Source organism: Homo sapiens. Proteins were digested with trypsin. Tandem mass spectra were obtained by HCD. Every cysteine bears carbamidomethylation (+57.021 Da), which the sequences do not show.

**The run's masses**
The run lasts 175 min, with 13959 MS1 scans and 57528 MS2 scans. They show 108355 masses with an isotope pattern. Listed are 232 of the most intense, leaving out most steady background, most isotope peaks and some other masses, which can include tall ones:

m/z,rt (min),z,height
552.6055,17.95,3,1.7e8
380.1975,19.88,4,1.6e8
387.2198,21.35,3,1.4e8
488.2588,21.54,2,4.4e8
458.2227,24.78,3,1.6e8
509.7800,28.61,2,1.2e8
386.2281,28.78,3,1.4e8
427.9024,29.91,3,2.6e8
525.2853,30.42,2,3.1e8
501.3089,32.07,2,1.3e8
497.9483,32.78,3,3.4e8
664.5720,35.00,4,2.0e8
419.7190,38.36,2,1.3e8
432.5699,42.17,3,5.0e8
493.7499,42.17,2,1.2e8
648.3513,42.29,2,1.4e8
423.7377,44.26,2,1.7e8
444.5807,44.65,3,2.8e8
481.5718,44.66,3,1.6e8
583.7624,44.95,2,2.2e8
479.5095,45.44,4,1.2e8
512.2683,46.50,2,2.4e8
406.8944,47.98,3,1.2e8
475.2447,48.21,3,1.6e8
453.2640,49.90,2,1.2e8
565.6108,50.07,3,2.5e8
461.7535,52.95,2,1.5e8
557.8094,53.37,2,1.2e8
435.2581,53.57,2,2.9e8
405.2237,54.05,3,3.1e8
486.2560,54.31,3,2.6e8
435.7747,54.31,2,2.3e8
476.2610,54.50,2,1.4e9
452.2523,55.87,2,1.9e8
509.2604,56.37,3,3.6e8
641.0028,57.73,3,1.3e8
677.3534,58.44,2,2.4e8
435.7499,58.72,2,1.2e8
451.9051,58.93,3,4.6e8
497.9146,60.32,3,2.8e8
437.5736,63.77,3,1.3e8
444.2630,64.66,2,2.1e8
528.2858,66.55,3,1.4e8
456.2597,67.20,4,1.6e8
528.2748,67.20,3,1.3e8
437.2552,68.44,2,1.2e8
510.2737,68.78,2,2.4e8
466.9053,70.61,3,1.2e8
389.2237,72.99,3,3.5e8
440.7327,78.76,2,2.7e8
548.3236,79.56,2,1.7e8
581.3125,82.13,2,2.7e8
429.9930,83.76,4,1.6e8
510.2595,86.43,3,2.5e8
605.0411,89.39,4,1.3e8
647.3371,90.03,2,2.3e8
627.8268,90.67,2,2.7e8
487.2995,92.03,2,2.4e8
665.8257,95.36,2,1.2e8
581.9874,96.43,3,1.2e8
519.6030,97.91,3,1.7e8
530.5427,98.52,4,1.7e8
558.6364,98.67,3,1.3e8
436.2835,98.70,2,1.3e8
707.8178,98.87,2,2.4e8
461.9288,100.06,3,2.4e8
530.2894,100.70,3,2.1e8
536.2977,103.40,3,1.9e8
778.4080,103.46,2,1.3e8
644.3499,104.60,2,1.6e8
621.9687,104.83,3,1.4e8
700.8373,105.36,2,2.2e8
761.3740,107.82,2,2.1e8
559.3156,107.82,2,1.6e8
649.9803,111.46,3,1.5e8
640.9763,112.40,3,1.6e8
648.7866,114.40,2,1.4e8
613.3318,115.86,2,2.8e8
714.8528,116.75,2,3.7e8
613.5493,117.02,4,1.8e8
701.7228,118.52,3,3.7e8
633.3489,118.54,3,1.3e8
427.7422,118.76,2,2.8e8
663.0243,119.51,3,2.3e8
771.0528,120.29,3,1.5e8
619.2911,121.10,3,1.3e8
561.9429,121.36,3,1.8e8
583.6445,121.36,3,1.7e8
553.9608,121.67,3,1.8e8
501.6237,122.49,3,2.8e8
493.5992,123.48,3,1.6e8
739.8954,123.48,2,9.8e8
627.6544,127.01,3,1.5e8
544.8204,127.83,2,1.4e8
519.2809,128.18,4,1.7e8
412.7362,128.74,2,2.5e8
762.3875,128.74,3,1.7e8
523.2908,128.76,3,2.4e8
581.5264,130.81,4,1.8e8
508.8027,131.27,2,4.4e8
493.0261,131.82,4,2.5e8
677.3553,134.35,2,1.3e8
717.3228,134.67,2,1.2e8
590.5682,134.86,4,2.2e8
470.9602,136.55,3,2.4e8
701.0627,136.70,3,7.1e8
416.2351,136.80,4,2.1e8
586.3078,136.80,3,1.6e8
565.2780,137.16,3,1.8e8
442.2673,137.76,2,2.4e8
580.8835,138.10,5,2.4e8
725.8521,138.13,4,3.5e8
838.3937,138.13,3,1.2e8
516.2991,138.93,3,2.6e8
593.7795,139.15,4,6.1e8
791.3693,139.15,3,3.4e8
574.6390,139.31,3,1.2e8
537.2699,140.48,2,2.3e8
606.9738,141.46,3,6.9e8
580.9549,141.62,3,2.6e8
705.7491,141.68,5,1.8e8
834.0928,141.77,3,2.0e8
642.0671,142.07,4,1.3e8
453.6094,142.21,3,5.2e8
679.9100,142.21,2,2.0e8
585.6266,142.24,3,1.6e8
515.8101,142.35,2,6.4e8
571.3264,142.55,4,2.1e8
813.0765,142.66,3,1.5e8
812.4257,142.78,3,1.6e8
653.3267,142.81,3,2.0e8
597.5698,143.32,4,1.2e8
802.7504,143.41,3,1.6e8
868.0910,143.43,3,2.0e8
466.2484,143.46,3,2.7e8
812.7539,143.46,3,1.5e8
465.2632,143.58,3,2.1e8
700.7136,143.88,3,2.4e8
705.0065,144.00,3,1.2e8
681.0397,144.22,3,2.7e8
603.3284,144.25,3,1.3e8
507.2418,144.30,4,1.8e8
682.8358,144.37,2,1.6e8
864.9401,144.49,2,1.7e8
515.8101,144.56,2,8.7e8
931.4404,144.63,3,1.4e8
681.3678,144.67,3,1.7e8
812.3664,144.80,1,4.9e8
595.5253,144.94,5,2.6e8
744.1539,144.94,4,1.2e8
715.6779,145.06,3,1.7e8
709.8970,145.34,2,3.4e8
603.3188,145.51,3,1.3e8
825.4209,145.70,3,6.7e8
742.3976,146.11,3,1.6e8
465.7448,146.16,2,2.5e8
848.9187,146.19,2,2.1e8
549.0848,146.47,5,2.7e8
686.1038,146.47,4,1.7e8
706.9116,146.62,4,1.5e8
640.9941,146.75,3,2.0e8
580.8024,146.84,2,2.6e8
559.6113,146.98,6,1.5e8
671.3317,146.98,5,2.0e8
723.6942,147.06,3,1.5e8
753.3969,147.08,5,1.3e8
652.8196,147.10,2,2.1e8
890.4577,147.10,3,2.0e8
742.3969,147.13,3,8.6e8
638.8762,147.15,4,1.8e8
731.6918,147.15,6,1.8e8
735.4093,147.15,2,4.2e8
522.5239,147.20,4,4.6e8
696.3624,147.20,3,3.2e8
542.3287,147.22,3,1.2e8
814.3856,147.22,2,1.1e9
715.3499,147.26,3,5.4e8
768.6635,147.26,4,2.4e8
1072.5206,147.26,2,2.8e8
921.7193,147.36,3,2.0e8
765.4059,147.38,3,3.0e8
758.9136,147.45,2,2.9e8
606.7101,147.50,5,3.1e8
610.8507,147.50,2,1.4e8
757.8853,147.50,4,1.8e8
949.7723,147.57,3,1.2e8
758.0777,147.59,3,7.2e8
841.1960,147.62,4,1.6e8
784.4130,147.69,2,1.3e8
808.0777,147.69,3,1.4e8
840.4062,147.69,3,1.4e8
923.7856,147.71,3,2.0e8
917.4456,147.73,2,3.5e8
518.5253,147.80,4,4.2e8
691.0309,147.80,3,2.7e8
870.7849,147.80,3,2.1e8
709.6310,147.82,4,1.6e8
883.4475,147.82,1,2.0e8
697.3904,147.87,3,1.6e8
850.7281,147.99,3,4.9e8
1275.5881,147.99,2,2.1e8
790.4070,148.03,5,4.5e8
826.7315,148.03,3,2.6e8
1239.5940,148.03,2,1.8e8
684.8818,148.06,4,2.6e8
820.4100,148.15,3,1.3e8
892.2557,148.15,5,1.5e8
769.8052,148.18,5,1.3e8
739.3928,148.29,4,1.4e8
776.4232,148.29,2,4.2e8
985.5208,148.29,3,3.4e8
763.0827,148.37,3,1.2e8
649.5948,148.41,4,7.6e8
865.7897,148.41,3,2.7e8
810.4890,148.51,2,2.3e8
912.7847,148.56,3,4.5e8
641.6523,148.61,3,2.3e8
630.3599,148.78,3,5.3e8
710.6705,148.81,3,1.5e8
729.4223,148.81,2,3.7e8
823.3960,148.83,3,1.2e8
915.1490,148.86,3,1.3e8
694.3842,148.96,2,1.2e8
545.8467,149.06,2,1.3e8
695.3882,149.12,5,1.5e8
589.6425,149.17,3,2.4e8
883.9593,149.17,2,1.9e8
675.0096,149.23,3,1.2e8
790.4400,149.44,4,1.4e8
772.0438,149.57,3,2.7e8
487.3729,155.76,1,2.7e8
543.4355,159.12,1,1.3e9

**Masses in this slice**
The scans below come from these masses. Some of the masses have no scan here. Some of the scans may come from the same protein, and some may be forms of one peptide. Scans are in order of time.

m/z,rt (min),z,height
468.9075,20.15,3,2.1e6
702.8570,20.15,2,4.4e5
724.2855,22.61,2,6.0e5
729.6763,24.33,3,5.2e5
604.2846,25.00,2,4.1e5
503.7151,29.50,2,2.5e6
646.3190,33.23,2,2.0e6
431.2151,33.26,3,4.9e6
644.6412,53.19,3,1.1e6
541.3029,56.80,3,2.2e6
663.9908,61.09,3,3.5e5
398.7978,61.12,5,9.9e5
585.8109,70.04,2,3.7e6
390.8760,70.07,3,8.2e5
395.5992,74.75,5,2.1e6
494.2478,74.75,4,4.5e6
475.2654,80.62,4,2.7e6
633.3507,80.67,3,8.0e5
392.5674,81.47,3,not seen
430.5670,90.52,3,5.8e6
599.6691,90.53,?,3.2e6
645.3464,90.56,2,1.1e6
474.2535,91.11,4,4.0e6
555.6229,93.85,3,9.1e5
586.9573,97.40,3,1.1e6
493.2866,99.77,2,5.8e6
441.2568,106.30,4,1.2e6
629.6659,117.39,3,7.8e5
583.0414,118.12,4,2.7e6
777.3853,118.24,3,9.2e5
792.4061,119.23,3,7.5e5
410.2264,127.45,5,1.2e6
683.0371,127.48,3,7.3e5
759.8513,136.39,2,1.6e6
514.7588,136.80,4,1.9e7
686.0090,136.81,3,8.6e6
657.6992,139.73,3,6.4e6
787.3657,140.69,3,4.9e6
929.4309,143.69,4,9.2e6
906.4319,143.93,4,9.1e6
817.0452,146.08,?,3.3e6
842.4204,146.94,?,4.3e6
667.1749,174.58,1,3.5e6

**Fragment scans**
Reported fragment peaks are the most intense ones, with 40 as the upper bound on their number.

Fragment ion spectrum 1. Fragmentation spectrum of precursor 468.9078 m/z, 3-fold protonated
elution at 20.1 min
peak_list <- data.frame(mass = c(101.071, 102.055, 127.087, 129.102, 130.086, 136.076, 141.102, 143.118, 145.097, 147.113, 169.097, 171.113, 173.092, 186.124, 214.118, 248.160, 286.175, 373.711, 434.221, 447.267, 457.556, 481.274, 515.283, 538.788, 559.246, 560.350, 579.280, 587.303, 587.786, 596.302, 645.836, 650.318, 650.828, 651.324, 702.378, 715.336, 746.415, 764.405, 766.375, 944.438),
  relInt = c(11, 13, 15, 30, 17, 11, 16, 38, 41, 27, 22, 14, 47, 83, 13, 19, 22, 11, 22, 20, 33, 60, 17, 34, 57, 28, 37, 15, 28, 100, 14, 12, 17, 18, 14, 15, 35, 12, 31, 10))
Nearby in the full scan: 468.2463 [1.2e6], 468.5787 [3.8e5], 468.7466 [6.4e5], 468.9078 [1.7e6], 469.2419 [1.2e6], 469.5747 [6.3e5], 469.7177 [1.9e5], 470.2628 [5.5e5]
Match: NVDDSRIGQTATK
Estimated probability: 99%
Peak labels: {"101.071": "Imm-Q", "129.102": "y1-H2O", "130.086": "y1-NH3", "143.118": "internal IG-CO", "145.097": "internal TA-CO", "147.113": "y1", "171.113": "internal IG", "173.092": "internal TA", "186.124": "a2", "214.118": "b2", "248.160": "y2", "481.274": "y9++", "538.788": "y10++", "579.280": "b11++", "587.786": "y11-NH3++", "596.302": "y11++", "645.836": "y12++"}

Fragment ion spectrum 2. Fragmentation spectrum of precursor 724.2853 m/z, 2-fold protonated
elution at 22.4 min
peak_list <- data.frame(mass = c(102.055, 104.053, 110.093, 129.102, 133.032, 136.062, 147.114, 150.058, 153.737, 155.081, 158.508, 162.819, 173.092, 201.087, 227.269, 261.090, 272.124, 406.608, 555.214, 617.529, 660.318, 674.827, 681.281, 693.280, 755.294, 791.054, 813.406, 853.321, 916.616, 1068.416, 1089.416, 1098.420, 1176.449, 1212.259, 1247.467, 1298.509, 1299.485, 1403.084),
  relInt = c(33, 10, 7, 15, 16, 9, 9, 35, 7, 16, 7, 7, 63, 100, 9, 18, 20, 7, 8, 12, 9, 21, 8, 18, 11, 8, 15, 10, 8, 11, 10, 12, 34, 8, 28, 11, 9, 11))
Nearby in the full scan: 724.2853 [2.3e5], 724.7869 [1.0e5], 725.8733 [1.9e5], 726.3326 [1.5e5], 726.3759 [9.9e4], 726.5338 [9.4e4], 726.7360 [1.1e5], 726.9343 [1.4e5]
Match: AEASSGDHPTDTEM
Estimated probability: 90%
Peak labels: {"102.055": "Imm-E", "104.053": "Imm-M", "150.058": "y1", "173.092": "a2", "201.087": "b2", "261.090": "y2-H2O", "272.124": "b3", "693.280": "y6", "755.294": "b8", "1068.416": "b11", "1089.416": "y10", "1176.449": "y11", "1298.509": "b13"}

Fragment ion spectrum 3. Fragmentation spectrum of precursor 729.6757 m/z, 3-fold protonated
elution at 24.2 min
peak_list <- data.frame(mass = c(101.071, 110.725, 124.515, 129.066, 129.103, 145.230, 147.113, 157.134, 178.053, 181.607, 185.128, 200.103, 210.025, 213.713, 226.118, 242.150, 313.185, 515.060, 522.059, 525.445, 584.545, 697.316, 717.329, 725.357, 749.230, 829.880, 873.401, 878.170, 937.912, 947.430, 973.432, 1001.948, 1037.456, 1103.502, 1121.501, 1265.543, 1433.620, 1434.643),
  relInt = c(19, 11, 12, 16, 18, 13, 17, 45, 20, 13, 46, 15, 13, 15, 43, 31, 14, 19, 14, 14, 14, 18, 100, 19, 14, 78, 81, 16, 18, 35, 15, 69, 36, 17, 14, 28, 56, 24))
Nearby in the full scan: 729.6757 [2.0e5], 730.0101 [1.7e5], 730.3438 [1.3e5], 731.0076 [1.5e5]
Match: IAGAESPQPASGSSPSEEDRSK
Estimated probability: 99%
Peak labels: {"101.071": "Imm-Q", "129.066": "internal AG", "129.103": "y1-H2O", "147.113": "y1", "157.134": "a2", "185.128": "b2", "200.103": "internal AGA", "226.118": "internal PQ", "242.150": "b3", "313.185": "b4", "717.329": "y14++", "829.880": "y16++", "873.401": "y17++", "937.912": "y18++", "947.430": "y8", "973.432": "y19++", "1001.948": "y20++", "1037.456": "y21++", "1103.502": "y10-H2O", "1121.501": "y10", "1265.543": "y12", "1433.620": "y14"}

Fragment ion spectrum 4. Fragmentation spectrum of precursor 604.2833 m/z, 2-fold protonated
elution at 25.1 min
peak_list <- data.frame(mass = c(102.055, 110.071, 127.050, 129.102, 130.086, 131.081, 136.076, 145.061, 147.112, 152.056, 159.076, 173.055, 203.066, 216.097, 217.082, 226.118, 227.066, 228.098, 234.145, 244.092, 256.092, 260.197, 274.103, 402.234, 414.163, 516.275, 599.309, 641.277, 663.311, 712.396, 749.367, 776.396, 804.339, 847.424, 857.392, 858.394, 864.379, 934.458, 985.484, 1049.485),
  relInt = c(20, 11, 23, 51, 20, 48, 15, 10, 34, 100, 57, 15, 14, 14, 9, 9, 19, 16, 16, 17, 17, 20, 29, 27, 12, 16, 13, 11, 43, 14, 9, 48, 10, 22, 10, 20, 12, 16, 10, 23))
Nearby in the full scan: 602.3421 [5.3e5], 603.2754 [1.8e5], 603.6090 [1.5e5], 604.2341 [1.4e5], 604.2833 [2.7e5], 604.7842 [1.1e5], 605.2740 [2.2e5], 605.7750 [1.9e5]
Match: SADSAIM(ox)NPASK
Estimated probability: 99%
Peak labels: {"129.102": "y1-H2O", "130.086": "y1-NH3", "131.081": "a2", "147.112": "y1", "159.076": "b2", "203.066": "internal DS", "234.145": "y2", "256.092": "b3-H2O", "274.103": "b3", "402.234": "y4", "414.163": "b5-H2O", "516.275": "y5", "599.309": "y6-CH4SO", "663.311": "y6", "712.396": "y7-CH4SO", "776.396": "y7", "847.424": "y8", "934.458": "y9", "1049.485": "y10"}

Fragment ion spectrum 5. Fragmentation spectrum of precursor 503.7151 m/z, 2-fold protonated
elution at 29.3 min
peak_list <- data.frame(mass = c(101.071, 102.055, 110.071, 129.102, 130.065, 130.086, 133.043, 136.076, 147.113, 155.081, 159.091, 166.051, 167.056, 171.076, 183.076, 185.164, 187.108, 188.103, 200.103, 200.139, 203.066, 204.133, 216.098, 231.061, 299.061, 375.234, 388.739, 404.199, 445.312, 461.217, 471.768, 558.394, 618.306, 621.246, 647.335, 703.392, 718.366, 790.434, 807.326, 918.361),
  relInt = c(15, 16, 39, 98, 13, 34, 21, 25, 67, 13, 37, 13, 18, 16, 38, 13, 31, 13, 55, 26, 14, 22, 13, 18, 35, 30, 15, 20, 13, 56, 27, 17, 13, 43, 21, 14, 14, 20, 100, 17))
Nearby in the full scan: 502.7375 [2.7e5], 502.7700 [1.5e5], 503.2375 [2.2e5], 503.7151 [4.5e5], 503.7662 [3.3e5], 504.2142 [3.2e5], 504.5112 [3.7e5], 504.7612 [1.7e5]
Match: AQWCGPCK
Estimated probability: 99%
Peak labels: {"101.071": "Imm-Q", "129.102": "y1-H2O", "130.086": "y1-NH3", "133.043": "Imm-C(cam)", "147.113": "y1", "155.081": "internal GP", "159.091": "Imm-W", "183.076": "b2-NH3", "200.103": "b2", "404.199": "y3", "461.217": "y4", "621.246": "y5", "807.326": "y6", "918.361": "y7-NH3"}

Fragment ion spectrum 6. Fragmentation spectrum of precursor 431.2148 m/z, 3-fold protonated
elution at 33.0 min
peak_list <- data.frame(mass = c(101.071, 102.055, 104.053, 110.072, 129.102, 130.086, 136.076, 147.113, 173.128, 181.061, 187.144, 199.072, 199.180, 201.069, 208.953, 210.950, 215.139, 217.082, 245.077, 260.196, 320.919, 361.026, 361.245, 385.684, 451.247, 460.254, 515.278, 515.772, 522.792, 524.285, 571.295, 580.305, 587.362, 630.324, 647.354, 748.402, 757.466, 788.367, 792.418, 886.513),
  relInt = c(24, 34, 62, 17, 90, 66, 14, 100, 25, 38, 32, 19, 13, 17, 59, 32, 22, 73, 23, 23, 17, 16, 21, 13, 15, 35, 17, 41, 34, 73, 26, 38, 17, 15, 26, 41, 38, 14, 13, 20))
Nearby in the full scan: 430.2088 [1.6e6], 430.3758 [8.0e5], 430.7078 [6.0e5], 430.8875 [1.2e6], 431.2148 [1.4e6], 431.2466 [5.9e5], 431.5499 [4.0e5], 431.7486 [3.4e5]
Match: DEQERCITIK
Estimated probability: 99%
Peak labels: {"101.071": "Imm-Q", "102.055": "Imm-E", "129.102": "y1-H2O", "130.086": "y1-NH3", "147.113": "y1", "217.082": "a2", "245.077": "b2", "260.196": "y2", "361.245": "y3", "451.247": "y7-H2O++", "460.254": "y7++", "515.278": "y8-H2O++", "515.772": "y8-NH3++", "524.285": "y8++"}

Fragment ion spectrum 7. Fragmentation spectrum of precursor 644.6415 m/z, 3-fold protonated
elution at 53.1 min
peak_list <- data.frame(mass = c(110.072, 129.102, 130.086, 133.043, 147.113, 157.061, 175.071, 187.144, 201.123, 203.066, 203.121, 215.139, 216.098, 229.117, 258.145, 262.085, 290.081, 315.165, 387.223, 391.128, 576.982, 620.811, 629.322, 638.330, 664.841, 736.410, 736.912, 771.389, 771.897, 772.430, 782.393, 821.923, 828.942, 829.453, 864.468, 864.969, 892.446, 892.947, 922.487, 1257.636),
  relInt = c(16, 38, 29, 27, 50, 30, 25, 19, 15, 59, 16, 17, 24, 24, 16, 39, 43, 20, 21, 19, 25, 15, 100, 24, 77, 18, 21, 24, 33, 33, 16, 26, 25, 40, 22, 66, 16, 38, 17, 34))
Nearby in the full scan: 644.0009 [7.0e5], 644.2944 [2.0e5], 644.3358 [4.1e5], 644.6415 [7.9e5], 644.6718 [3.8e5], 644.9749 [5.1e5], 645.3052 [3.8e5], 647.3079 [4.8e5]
Match: CETNVAPNCGVDARGIAK
Estimated probability: 90%
Peak labels: {"129.102": "y1-H2O", "130.086": "y1-NH3", "133.043": "a1", "147.113": "y1", "201.123": "y2-NH3", "216.098": "internal TN", "262.085": "a2", "290.081": "b2", "315.165": "internal TNV", "391.128": "b3", "620.811": "y12-NH3++", "629.322": "y12++", "664.841": "y13++", "821.923": "y16++", "1257.636": "y12"}

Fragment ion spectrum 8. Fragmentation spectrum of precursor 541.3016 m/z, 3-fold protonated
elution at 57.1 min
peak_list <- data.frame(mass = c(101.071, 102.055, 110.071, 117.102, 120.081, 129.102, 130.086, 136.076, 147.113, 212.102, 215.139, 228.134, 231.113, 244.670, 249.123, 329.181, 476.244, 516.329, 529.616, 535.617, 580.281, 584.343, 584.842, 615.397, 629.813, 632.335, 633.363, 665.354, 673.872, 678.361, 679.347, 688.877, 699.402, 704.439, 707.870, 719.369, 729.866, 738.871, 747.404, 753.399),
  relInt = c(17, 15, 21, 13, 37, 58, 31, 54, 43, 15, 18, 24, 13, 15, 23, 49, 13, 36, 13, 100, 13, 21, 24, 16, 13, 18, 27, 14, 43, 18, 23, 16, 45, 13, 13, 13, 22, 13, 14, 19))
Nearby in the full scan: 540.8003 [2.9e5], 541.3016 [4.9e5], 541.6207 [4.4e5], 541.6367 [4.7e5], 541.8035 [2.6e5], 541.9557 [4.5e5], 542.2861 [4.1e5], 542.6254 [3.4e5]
Match: VQEPNQKVPVNELK
Estimated probability: 85%
Peak labels: {"101.071": "Imm-Q", "102.055": "Imm-E", "129.102": "y1-H2O", "130.086": "y1-NH3", "147.113": "y1", "228.134": "b2", "329.181": "a3", "584.343": "y5-H2O", "584.842": "y10++", "633.363": "y11++", "688.877": "y12-H2O++", "699.402": "y6", "753.399": "y13-NH3++"}

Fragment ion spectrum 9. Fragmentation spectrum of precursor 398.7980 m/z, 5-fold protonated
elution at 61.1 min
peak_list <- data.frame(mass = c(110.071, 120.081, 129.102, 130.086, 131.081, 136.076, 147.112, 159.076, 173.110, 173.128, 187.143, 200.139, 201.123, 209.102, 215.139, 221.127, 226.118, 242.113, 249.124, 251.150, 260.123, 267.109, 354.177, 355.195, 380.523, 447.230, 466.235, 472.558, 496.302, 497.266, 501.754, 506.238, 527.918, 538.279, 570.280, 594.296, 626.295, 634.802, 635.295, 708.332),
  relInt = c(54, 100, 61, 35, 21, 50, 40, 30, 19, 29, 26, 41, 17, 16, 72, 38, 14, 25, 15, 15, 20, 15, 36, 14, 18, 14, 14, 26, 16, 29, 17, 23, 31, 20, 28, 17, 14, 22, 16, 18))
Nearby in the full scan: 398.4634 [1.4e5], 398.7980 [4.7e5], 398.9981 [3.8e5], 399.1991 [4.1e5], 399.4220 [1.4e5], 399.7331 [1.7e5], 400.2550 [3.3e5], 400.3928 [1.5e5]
Match: TGTITTFEHAHNM(ox)RVMK
Estimated probability: 85%
Close rivals: TGTITTFEHAHNMRVM(ox)K (confidence 10%)
Peak labels for the first candidate: {"110.071": "Imm-H", "120.081": "Imm-F", "129.102": "y1-H2O", "130.086": "y1-NH3", "131.081": "a2", "147.112": "y1", "159.076": "b2", "187.143": "internal TI-CO", "209.102": "internal HA", "215.139": "internal TI", "221.127": "internal TF-CO", "242.113": "b3-H2O", "249.124": "internal TF", "260.123": "b3", "267.109": "internal EH", "355.195": "b4-H2O", "380.523": "y9+++", "466.235": "y7++", "472.558": "y11+++", "501.754": "y8++", "506.238": "y12+++", "538.279": "y9-CH4SO++", "570.280": "y9++", "634.802": "y10++", "708.332": "y11++"}

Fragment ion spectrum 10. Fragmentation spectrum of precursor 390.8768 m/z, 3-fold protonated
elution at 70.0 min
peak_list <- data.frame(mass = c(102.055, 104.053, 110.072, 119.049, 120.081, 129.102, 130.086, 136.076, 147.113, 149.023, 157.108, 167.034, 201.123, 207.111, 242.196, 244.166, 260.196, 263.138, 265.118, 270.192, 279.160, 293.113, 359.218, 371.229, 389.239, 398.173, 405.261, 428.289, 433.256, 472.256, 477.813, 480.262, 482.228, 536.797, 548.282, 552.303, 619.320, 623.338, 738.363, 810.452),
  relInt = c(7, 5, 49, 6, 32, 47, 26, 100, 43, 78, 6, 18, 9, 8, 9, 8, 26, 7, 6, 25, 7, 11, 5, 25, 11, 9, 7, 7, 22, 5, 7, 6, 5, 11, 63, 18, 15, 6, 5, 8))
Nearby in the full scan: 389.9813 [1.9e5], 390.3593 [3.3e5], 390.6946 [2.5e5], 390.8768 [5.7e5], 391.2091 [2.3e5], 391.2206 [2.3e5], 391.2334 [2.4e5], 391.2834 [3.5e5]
Match: RLYDAYELK
Estimated probability: 99%
Peak labels: {"102.055": "Imm-E", "129.102": "y1-H2O", "130.086": "y1-NH3", "136.076": "Imm-Y", "147.113": "y1", "242.196": "a2", "260.196": "y2", "265.118": "internal YE-CO", "270.192": "b2", "293.113": "internal YE", "371.229": "y3-H2O", "389.239": "y3", "405.261": "a3", "433.256": "b3", "548.282": "b4", "552.303": "y4", "619.320": "b5", "623.338": "y5", "738.363": "y6"}

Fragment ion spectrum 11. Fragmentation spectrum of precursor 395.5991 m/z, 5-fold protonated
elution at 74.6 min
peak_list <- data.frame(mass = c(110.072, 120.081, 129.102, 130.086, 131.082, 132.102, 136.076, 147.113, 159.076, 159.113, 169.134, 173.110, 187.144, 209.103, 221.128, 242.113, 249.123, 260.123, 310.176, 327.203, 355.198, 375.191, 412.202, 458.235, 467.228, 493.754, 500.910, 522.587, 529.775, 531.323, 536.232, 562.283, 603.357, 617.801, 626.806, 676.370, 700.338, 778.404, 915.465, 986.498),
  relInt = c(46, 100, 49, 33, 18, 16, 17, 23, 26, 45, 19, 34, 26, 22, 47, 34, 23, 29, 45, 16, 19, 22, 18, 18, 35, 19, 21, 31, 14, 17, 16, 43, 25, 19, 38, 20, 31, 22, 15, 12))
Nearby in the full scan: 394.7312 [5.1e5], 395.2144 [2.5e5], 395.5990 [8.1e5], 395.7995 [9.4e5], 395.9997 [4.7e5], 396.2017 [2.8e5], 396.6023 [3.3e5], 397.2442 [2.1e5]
Compared with scan 9, the neutral mass is about 15.99 Da lighter. The peaks in common include scan 9's b2, b3 and y1. Moved by the same mass, divided by the ion's charge: that scan's y7++ to 458.235, y8++ to 493.754, y9++ to 562.283, y9+++ to 375.191, y10++ to 626.806.
Match: TGTITTFEHAHNMRVMK
Estimated probability: 99%
Peak labels: {"110.072": "Imm-H", "120.081": "Imm-F", "129.102": "y1-H2O", "130.086": "y1-NH3", "131.082": "a2", "147.113": "y1", "159.076": "b2", "209.103": "internal HA", "221.128": "internal TF-CO", "242.113": "b3-H2O", "249.123": "internal TF", "260.123": "b3", "355.198": "b4-H2O", "375.191": "y9+++", "458.235": "y7++", "467.228": "y11+++", "493.754": "y8++", "500.910": "y12+++", "562.283": "y9++", "617.801": "y10-H2O++", "626.806": "y10++", "700.338": "y11++", "778.404": "y6", "915.465": "y7", "986.498": "y8"}

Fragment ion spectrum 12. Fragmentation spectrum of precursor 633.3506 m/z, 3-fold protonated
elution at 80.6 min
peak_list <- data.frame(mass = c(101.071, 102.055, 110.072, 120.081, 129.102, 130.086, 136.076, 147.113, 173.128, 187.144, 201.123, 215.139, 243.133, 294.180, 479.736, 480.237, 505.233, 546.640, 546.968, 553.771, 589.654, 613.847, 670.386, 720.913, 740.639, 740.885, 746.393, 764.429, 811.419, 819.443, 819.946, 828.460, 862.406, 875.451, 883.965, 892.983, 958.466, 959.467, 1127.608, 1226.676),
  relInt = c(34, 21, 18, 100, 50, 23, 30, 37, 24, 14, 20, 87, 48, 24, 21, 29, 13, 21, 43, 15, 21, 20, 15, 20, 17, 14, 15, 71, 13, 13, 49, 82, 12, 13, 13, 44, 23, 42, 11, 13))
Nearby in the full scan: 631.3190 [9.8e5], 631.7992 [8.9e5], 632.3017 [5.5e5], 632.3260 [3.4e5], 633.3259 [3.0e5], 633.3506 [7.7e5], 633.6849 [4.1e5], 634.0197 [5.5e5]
Match: LEQSTIVKERGTVYFK
Estimated probability: 99%
Peak labels: {"101.071": "Imm-Q", "102.055": "Imm-E", "120.081": "Imm-F", "129.102": "y1-H2O", "130.086": "y1-NH3", "136.076": "Imm-Y", "147.113": "y1", "173.128": "internal TV-CO", "201.123": "internal TV", "215.139": "a2", "243.133": "b2", "294.180": "y2", "613.847": "y10++", "670.386": "y11++", "720.913": "y12++", "764.429": "y13++", "819.443": "y14-H2O++", "819.946": "y14-NH3++", "828.460": "y14++", "883.965": "y15-H2O++", "892.983": "y15++", "1127.608": "y9", "1226.676": "y10"}

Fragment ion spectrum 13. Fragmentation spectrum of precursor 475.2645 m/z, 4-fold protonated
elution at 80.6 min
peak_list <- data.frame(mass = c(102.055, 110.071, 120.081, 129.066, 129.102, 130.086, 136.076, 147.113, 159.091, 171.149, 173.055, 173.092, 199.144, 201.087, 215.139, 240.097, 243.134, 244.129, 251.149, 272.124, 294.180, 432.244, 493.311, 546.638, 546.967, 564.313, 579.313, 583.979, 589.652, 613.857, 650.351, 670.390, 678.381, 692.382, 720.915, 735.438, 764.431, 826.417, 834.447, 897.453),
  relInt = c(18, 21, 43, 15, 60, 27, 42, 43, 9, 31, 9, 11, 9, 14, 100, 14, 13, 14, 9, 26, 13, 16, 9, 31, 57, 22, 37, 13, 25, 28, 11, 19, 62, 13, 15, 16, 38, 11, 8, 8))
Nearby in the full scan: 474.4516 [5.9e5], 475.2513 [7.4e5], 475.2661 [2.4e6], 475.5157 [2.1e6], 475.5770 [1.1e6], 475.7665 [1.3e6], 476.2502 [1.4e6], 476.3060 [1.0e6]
Same neutral mass as scan 12, at another charge and at about the same time. Recurring here: that scan's b2, y1, y2, y11++, y12++ and y13++.
Match: LEQSTIVKERGTVYFK
Estimated probability: 99%
Peak labels: {"102.055": "Imm-E", "120.081": "Imm-F", "129.102": "y1-H2O", "130.086": "y1-NH3", "136.076": "Imm-Y", "147.113": "y1", "215.139": "a2", "243.134": "b2", "294.180": "y2", "564.313": "y9++", "670.390": "y11++", "720.915": "y12++", "764.431": "y13++"}
Likely interfering peptide: DGVVFGVEK [z=2] - b2 173.055, b3 272.124, y4 432.244, y5 579.313, y6 678.381

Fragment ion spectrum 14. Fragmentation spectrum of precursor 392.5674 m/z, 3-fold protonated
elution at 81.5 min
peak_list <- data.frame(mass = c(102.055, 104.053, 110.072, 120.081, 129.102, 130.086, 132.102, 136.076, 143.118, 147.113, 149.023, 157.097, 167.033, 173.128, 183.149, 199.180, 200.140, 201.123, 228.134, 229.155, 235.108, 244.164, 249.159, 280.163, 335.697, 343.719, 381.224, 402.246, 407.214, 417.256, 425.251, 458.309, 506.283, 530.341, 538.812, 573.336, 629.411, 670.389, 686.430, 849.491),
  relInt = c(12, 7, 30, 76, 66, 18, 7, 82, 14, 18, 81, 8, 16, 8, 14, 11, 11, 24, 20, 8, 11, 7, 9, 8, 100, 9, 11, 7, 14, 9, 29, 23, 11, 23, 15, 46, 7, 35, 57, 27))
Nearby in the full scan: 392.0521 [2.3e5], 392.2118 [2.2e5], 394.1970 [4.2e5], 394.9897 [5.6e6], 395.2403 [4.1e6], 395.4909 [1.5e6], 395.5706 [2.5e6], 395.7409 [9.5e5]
Match: VGGIYGVLNRK
Estimated probability: 99%
Peak labels: {"129.102": "a2", "130.086": "y1-NH3", "136.076": "Imm-Y", "147.113": "y1", "157.097": "b2", "228.134": "internal GGI", "343.719": "y6++", "417.256": "y3", "425.251": "y7++", "530.341": "y4", "538.812": "y10++", "629.411": "y5", "686.430": "y6", "849.491": "y7"}

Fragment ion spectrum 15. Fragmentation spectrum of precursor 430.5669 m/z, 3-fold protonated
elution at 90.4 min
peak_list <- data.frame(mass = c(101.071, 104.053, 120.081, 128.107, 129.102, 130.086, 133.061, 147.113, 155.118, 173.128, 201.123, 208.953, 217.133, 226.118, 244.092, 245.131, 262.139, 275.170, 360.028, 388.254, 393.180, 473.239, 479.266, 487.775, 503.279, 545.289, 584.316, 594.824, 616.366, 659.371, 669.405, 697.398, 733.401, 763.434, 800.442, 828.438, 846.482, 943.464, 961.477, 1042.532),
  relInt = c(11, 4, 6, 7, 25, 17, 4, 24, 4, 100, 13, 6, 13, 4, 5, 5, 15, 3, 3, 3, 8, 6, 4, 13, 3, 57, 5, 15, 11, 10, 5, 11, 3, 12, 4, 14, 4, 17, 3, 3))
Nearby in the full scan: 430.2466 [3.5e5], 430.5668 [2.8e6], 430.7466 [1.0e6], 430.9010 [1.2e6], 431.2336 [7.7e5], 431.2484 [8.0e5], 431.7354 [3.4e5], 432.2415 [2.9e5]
Match: TVDQIRAIMDK
Estimated probability: 99%
Peak labels: {"101.071": "Imm-Q", "104.053": "Imm-M", "129.102": "y1-H2O", "130.086": "y1-NH3", "147.113": "y1", "173.128": "a2", "201.123": "b2", "244.092": "internal DQ", "245.131": "internal IM", "262.139": "y2", "393.180": "y3", "479.266": "y8-NH3++", "487.775": "y8++", "545.289": "y9++", "594.824": "y10++", "733.401": "y6", "846.482": "y7"}

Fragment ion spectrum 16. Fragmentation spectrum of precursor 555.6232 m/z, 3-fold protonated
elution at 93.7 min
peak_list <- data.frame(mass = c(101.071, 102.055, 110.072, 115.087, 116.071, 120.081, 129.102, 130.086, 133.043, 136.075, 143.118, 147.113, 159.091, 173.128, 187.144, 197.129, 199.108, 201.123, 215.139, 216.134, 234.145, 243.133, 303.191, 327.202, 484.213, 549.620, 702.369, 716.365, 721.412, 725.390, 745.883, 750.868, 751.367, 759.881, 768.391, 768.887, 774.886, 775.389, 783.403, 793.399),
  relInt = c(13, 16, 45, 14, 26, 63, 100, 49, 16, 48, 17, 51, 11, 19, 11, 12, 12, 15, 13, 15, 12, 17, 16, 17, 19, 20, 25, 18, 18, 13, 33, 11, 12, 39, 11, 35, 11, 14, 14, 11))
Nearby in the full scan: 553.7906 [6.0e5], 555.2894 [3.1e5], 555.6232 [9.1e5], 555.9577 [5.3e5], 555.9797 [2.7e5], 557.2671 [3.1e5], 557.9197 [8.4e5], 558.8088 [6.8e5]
Match: VTRYLCFTRSFSK
Estimated probability: 99%
Peak labels: {"120.081": "Imm-F", "129.102": "y1-H2O", "130.086": "y1-NH3", "133.043": "Imm-C(cam)", "136.075": "Imm-Y", "147.113": "y1", "173.128": "a2", "201.123": "b2", "216.134": "y2-H2O", "234.145": "y2", "549.620": "p-H2O+++", "716.365": "b11++", "725.390": "y6", "750.868": "b12-H2O++", "751.367": "b12-NH3++", "759.881": "b12++", "774.886": "y12-NH3++", "775.389": "b6-H2O", "783.403": "y12++", "793.399": "b6"}

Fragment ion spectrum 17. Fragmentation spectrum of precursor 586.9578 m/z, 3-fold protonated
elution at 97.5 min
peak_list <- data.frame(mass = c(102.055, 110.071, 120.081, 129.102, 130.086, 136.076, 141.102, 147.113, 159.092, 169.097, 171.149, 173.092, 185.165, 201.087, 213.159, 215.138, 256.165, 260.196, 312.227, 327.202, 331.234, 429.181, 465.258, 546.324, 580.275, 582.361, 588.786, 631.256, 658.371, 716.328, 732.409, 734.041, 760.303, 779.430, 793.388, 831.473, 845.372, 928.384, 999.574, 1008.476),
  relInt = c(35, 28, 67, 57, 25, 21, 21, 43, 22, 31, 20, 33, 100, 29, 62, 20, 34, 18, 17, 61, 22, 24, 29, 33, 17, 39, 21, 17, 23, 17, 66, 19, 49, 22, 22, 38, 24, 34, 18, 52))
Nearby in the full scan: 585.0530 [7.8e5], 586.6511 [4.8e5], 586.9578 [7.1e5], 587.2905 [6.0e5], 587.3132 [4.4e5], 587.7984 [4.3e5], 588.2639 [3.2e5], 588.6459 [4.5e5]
Match: AERCNEPAVWSQLAK
Estimated probability: 98%
Peak labels: {"102.055": "Imm-E", "129.102": "y1-H2O", "130.086": "y1-NH3", "147.113": "y1", "159.092": "Imm-W", "173.092": "a2", "201.087": "b2", "331.234": "y3", "429.181": "b7++", "546.324": "y5", "631.256": "b5", "732.409": "y6", "760.303": "b6", "831.473": "y7"}

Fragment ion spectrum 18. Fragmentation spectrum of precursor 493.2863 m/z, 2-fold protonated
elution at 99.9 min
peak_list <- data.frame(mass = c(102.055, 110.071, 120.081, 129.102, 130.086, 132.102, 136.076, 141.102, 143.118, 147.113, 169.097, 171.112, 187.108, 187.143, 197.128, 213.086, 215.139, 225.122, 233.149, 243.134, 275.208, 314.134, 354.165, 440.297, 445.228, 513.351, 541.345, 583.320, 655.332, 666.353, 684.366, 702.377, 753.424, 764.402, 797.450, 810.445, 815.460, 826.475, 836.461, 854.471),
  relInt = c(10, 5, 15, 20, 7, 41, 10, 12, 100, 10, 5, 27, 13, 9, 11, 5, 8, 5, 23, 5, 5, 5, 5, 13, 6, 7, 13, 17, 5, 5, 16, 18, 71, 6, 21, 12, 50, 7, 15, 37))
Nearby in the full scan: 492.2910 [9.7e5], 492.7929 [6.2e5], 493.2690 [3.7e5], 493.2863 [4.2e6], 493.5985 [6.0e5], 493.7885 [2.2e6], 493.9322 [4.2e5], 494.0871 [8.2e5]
Match: GILRTPDTI
Estimated probability: 99%
Peak labels: {"132.102": "y1", "143.118": "a2", "171.112": "b2", "213.086": "internal PD", "215.139": "y2-H2O", "233.149": "y2", "314.134": "internal TPD", "440.297": "b4", "445.228": "y4", "513.351": "a5", "541.345": "b5", "684.366": "y6-H2O", "702.377": "y6", "753.424": "b7", "797.450": "y7-H2O", "815.460": "y7", "826.475": "a8", "836.461": "b8-H2O", "854.471": "b8"}

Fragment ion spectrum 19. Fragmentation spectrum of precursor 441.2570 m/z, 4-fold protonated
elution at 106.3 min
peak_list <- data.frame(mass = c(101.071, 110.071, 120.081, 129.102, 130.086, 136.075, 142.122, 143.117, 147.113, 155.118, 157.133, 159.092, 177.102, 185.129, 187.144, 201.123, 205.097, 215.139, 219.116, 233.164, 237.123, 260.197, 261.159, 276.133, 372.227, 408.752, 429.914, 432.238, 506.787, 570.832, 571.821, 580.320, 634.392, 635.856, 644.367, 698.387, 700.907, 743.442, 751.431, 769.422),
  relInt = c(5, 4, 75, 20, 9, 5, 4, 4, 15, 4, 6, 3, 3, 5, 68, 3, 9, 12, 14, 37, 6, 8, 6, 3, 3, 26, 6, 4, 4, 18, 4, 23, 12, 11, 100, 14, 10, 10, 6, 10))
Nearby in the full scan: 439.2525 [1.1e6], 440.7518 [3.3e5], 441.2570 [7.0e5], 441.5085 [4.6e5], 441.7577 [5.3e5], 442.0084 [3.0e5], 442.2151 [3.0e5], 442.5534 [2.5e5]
Match: FITIFGTRSVSHLRK
Estimated probability: 90%
Peak labels: {"110.071": "Imm-H", "120.081": "Imm-F", "129.102": "y1-H2O", "130.086": "y1-NH3", "147.113": "y1", "177.102": "internal FG-CO", "187.144": "internal IT-CO", "205.097": "internal FG", "215.139": "internal IT", "233.164": "a2", "261.159": "b2", "429.914": "y11+++", "570.832": "y10++", "635.856": "y11-NH3++", "644.367": "y11++", "700.907": "y12++", "751.431": "y13++"}

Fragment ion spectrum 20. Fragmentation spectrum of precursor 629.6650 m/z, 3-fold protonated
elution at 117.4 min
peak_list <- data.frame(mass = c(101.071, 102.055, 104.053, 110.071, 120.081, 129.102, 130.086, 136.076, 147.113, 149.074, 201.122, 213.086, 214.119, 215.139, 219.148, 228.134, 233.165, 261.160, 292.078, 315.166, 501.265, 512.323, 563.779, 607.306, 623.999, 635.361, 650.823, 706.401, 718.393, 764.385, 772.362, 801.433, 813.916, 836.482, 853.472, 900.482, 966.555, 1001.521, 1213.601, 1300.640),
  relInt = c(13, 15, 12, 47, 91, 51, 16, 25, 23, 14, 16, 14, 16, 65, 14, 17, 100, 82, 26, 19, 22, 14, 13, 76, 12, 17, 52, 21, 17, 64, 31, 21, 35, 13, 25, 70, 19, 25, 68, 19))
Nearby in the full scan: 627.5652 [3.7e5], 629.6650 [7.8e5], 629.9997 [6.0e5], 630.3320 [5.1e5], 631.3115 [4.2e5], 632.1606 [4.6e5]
Match: IFVGGLN(deam)PESPTEEKIR
Estimated probability: 45%
Peak labels: {"102.055": "Imm-E", "120.081": "Imm-F", "214.119": "internal VGG", "228.134": "internal GGL", "233.165": "a2", "261.160": "b2", "623.999": "p-NH3+++", "650.823": "y11++", "764.385": "y14++", "813.916": "y15++", "1213.601": "b12", "1300.640": "y11"}

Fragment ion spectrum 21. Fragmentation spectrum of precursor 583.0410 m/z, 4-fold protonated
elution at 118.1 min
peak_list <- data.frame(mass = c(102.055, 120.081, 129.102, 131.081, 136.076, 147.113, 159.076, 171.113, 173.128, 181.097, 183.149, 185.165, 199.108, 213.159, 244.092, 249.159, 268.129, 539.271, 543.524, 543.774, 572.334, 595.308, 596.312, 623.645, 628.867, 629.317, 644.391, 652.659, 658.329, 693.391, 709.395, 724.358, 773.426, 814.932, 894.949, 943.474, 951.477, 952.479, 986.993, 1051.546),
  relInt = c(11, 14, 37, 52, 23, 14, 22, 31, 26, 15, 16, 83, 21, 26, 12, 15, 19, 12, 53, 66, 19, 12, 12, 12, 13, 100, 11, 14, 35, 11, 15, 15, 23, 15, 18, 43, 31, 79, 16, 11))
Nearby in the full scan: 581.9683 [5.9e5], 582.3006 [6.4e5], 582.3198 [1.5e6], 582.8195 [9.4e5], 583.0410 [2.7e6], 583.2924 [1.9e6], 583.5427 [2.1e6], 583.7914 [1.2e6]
Match: SAPTSPCDQEIKELENNIRK
Estimated probability: 99%
Peak labels: {"102.055": "Imm-E", "129.102": "y1-H2O", "131.081": "a2", "147.113": "y1", "159.076": "b2", "543.524": "y18++++", "543.774": "y18++++ M+1", "628.867": "y10++", "629.317": "y15+++", "658.329": "y16+++", "693.391": "y11++", "724.358": "y18+++", "773.426": "y6", "814.932": "y13++", "894.949": "y14++", "943.474": "y15++", "986.993": "y16++"}

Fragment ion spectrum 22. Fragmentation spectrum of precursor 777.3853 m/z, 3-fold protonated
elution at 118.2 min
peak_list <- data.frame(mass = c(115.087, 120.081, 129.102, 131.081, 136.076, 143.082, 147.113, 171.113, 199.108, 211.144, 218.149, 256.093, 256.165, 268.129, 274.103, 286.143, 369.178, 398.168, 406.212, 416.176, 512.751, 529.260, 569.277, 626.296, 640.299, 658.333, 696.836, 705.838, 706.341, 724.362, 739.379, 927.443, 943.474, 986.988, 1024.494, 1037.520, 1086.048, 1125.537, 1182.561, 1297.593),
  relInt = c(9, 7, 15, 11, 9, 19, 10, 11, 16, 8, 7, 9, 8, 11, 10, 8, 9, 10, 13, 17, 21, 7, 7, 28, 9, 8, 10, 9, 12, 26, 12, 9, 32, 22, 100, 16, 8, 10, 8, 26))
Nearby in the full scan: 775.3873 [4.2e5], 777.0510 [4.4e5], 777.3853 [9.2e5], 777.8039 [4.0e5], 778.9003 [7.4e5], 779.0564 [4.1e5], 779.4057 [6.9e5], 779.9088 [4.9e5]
Match: SAPTSPCDQEIKELENNIRK with an M+1 precursor
Estimated probability: 90%
Peak labels: {"129.102": "y1-H2O", "131.081": "a2", "147.113": "y1", "724.362": "y18+++", "943.474": "y15++", "986.988": "y16++", "1037.520": "y17++", "1086.048": "y18++", "1297.593": "b12-NH3"}

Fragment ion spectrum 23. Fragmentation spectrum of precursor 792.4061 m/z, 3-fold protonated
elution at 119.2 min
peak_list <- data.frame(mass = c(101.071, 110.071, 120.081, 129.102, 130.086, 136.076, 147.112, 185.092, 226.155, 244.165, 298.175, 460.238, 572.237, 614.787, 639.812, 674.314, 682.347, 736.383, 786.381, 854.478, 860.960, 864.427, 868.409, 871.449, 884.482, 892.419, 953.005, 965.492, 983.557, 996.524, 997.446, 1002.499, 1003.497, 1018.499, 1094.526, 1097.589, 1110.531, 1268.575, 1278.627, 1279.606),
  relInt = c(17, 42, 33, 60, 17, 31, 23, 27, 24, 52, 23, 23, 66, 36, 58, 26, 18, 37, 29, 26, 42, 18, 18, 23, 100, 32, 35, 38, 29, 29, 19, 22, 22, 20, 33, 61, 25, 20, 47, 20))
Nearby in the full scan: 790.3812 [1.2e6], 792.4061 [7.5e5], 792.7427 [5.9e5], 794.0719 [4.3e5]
Match: ITRIEVGDVNPSETQYISEPK
Estimated probability: 90%
Peak labels: {"101.071": "Imm-Q", "129.102": "y1-H2O", "130.086": "y1-NH3", "136.076": "Imm-Y", "147.112": "y1", "185.092": "internal PS", "226.155": "y2-H2O", "244.165": "y2", "460.238": "y4", "639.812": "y11++", "736.383": "y6", "884.482": "b8", "965.492": "y8", "983.557": "b9", "1094.526": "y9", "1097.589": "b10", "1278.627": "y11"}

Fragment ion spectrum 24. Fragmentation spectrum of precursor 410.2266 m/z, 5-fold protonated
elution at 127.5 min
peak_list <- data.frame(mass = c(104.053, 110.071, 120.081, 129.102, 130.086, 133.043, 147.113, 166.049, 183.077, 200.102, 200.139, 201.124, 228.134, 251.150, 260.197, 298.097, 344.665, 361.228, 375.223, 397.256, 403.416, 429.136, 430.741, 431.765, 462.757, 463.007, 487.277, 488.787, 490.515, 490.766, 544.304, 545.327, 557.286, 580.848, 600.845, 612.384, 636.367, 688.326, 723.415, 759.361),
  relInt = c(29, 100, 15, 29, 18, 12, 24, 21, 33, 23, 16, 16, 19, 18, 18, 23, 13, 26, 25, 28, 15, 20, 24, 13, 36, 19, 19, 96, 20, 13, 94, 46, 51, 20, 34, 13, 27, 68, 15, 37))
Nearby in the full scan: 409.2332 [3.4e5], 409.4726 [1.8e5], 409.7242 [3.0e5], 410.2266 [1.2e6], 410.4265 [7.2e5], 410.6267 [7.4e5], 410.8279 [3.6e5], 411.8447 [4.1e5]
Match: AQALRLASHLNLAMCHLK
Estimated probability: 90%
Peak labels: {"104.053": "Imm-M", "110.071": "Imm-H", "129.102": "y1-H2O", "130.086": "y1-NH3", "133.043": "Imm-C(cam)", "147.113": "y1", "183.077": "b2-NH3", "200.102": "b2", "260.197": "y2", "344.665": "y5++", "397.256": "y3", "429.136": "internal MCH", "557.286": "y4", "636.367": "b12-NH3++", "688.326": "y5", "759.361": "y6"}

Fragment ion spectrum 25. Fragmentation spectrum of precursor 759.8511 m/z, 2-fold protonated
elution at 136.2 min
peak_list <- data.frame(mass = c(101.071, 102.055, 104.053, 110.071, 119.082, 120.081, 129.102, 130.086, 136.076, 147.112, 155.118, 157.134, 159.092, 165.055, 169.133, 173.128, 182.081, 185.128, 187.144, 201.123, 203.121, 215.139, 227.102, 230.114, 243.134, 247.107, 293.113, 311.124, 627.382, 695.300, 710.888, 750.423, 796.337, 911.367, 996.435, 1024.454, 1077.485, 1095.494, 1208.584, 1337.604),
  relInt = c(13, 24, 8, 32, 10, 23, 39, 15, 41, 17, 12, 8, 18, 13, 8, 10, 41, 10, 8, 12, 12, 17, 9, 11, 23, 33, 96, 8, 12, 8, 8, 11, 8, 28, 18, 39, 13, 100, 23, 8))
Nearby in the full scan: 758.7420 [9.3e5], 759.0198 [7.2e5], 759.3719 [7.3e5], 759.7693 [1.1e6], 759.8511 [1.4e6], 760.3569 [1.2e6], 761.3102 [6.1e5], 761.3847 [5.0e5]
Match: VDIDDHTDLAIEY
Estimated probability: 99%
Peak labels: {"102.055": "Imm-E", "110.071": "Imm-H", "136.076": "Imm-Y", "157.134": "internal LA-CO", "182.081": "y1", "185.128": "internal LA", "215.139": "internal IE-CO", "243.134": "internal IE", "293.113": "y2-H2O", "311.124": "y2", "695.300": "b6", "796.337": "b7", "911.367": "b8", "1024.454": "b9", "1077.485": "b10-H2O", "1095.494": "b10", "1208.584": "b11", "1337.604": "b12"}

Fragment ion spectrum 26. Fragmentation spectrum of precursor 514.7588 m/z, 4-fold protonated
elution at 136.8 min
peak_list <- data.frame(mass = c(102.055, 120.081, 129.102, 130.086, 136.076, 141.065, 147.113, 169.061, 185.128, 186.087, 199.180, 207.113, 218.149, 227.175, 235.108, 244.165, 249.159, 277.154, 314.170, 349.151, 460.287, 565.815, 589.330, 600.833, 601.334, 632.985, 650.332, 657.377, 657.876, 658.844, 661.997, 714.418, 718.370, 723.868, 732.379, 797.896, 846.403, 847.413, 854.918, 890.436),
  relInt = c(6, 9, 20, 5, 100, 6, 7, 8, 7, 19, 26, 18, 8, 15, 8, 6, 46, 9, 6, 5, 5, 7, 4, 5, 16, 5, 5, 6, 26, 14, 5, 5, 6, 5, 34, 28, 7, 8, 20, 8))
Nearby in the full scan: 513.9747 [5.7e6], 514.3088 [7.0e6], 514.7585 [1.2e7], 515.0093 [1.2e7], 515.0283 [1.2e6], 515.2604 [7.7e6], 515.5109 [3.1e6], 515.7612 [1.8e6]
Match: LYANMFERLAEEENKAK
Estimated probability: 99%
Peak labels: {"102.055": "Imm-E", "120.081": "Imm-F", "129.102": "y1-H2O", "130.086": "y1-NH3", "136.076": "Imm-Y", "147.113": "y1", "185.128": "internal LA", "186.087": "internal AN", "207.113": "internal YA-CO", "218.149": "y2", "235.108": "internal YA", "249.159": "a2", "277.154": "b2", "314.170": "internal LAE", "349.151": "internal YAN", "460.287": "y4", "589.330": "y5", "650.332": "y11-NH3++", "658.844": "y11++", "718.370": "y6", "723.868": "y12-NH3++", "732.379": "y12++", "797.896": "y13++", "846.403": "y14-NH3++", "847.413": "y7", "854.918": "y14++", "890.436": "y15++"}

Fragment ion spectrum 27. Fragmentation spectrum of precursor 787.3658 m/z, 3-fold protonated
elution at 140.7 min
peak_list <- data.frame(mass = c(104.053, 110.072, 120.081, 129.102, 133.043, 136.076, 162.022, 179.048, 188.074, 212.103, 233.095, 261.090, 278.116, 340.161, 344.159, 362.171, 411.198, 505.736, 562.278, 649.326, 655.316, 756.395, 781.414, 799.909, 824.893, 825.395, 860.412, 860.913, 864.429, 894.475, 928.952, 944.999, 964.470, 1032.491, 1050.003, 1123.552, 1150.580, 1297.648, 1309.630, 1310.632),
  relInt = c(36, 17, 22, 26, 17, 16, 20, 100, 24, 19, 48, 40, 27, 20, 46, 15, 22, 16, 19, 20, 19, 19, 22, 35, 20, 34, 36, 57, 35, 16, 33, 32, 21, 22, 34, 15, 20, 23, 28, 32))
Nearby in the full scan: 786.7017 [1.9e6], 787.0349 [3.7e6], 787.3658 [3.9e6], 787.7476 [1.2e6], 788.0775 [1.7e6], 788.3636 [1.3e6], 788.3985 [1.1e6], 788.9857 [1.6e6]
Match: MEGNAEESTLFCFAVRGQAGGK with an M+1 precursor
Estimated probability: 90%
Peak labels: {"104.053": "Imm-M", "120.081": "Imm-F", "129.102": "y1-H2O", "133.043": "Imm-C(cam)", "233.095": "a2", "261.090": "b2", "649.326": "y12++", "756.395": "y14++", "799.909": "y15++", "864.429": "y16++", "928.952": "y17++", "964.470": "y18++", "1050.003": "y20++", "1150.580": "y11", "1297.648": "y12"}

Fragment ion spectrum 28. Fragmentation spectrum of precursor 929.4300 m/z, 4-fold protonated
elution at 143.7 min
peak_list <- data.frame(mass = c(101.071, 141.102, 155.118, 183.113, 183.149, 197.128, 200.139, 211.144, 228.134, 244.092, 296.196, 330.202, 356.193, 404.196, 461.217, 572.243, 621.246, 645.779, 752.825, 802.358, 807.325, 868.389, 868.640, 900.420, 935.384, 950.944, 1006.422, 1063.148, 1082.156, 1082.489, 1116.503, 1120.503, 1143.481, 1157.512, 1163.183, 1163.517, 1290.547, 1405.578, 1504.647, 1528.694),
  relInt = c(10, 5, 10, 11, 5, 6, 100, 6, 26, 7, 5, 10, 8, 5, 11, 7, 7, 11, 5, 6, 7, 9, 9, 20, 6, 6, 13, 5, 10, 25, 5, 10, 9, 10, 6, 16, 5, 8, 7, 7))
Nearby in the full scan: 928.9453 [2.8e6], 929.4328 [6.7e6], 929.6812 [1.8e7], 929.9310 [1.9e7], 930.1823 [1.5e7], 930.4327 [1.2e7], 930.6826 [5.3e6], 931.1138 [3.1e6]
Relative to scan 5, the neutral mass is about 2708.28 Da heavier. Shared peaks include that scan's y3, y4, y5 and y6.
Match: NIQDGPDFQDRVVNSETPVVVDFHAQWCGPCK
Estimated probability: 99%
Peak labels: {"101.071": "Imm-Q", "197.128": "internal PV", "200.139": "a2", "228.134": "b2", "244.092": "internal QD", "296.196": "internal PVV", "356.193": "b3", "404.196": "y3", "461.217": "y4", "572.243": "y9++", "621.246": "y5", "645.779": "y10++", "752.825": "y12++", "802.358": "y13++", "807.325": "y6", "900.420": "y15++", "935.384": "y7", "950.944": "y16++", "1006.422": "y8", "1120.503": "y29+++", "1143.481": "y9", "1290.547": "y10", "1405.578": "y11", "1504.647": "y12"}

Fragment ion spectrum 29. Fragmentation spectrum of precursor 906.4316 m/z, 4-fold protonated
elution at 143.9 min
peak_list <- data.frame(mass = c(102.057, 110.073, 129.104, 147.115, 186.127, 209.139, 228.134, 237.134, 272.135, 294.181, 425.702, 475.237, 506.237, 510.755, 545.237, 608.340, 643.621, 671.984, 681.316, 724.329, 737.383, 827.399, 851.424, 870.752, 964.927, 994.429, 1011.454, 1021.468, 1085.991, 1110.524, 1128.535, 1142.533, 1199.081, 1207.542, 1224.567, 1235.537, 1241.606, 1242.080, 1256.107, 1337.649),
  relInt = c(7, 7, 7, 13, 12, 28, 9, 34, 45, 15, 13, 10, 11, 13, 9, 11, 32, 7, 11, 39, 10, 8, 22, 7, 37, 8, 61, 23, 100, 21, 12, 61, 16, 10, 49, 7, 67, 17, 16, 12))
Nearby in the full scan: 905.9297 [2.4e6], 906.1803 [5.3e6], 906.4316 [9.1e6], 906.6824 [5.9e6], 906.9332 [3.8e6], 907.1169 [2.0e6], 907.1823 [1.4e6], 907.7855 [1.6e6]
Match: RDPHLACVAYERGQCDLELINVCNENSLFK with an M+2 precursor
Estimated probability: 99%
Peak labels: {"110.073": "Imm-H", "147.115": "y1", "228.134": "internal IN", "272.135": "b2", "294.181": "y2", "425.702": "b7++", "475.237": "b8++", "506.237": "internal YERG", "510.755": "b9++", "608.340": "y5", "643.621": "b16+++", "681.316": "b17+++", "724.329": "b18+++", "737.383": "y6", "827.399": "b14++", "851.424": "y7", "870.752": "b22+++", "964.927": "b16++", "994.429": "y8-NH3", "1011.454": "y8", "1021.468": "b17++", "1085.991": "b18++", "1110.524": "y9", "1142.533": "b19++", "1199.081": "b20++", "1207.542": "y10-NH3", "1224.567": "y10", "1256.107": "b21++", "1337.649": "y11"}

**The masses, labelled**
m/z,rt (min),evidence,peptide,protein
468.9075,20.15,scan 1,NVDDSRIGQTATK,PRKCE
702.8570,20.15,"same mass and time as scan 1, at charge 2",NVDDSRIGQTATK,PRKCE
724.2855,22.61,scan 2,AEASSGDHPTDTEM,FKBP4
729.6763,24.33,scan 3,IAGAESPQPASGSSPSEEDRSK,PRKCE
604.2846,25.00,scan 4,SADSAIM(ox)NPASK,CLTC
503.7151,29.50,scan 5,AQWCGPCK,TXN2
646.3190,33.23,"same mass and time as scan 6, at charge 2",DEQERCITIK,EEF2
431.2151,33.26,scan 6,DEQERCITIK,EEF2
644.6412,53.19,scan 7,CETNVAPNCGVDARGIAK,PRKCE
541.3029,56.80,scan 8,VQEPNQKVPVNELK,MRPL19
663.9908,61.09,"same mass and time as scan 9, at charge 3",TGTITTFEHAHNM(ox)RVMK (site uncertain),EEF2
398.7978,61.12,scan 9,TGTITTFEHAHNM(ox)RVMK (site uncertain),EEF2
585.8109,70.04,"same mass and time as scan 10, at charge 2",RLYDAYELK,ANXA5
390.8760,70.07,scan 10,RLYDAYELK,ANXA5
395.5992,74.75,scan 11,TGTITTFEHAHNMRVMK,EEF2
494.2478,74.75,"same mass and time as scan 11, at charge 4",TGTITTFEHAHNMRVMK,EEF2
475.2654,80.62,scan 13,LEQSTIVKERGTVYFK,FKBP4
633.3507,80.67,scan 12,LEQSTIVKERGTVYFK,FKBP4
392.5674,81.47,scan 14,VGGIYGVLNRK,EEF2
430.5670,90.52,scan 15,TVDQIRAIMDK,EEF2
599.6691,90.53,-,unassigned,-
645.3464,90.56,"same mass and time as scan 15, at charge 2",TVDQIRAIMDK,EEF2
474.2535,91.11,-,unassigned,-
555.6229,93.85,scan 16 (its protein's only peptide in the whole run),VTRYLCFTRSFSK,MVB12B (rests on one peptide)
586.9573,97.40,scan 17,AERCNEPAVWSQLAK,CLTC
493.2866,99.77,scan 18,GILRTPDTI,CLTC
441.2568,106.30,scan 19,FITIFGTRSVSHLRK,ANXA5
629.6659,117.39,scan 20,IFVGGLN(deam)PESPTEEKIR (only a guess),"HNRNPAB, if the peptide is right"
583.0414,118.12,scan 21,SAPTSPCDQEIKELENNIRK,PRKCE
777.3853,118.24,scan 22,SAPTSPCDQEIKELENNIRK with an M+1 precursor,PRKCE
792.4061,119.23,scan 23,ITRIEVGDVNPSETQYISEPK,USP48
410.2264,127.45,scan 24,AQALRLASHLNLAMCHLK,FKBP4
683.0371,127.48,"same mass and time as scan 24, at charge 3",AQALRLASHLNLAMCHLK,FKBP4
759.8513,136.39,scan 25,VDIDDHTDLAIEY,TXN2
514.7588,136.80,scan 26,LYANMFERLAEEENKAK,FKBP4
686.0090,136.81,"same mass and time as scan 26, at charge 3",LYANMFERLAEEENKAK,FKBP4
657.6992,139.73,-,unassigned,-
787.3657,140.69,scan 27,MEGNAEESTLFCFAVRGQAGGK with an M+1 precursor,CLTC
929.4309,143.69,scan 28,NIQDGPDFQDRVVNSETPVVVDFHAQWCGPCK,TXN2
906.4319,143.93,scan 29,RDPHLACVAYERGQCDLELINVCNENSLFK with an M+2 precursor,CLTC
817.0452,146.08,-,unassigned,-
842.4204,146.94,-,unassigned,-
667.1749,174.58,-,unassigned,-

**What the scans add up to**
- Scans 1, 3, 7, 21 and 22: 4 peptides of Protein kinase C epsilon type (PRKCE, Q02156). These scans cover residues 45-57, 284-301 and 324-365 of its 737 residues.
- Scans 2, 12, 13, 24 and 26: 4 peptides of Peptidyl-prolyl cis-trans isomerase FKBP4 (FKBP4, Q02790). These scans cover residues 267-282, 314-331 and 410-440 of its 459 residues.
- Scans 4, 17, 18, 27 and 29: 5 peptides of Clathrin heavy chain 1 (CLTC, Q00610). These scans cover residues 67-78, 206-227, 390-398, 912-941 and 1099-1113 of its 1675 residues.
- Scans 5, 25 and 28: 3 peptides of Thioredoxin, mitochondrial (TXN2, Q99757). These scans cover residues 63-94 and 116-128 of its 166 residues.
- Scans 6, 9, 11, 14 and 15: 4 peptides of Elongation factor 2 (EEF2, P13639). These scans cover residues 5-15, 62-71, 482-498 and 756-766 of its 858 residues.
- Scans 10 and 19: 2 peptides of Annexin A5 (ANXA5, P08758). These scans cover residues 89-97 and 194-208 of its 320 residues.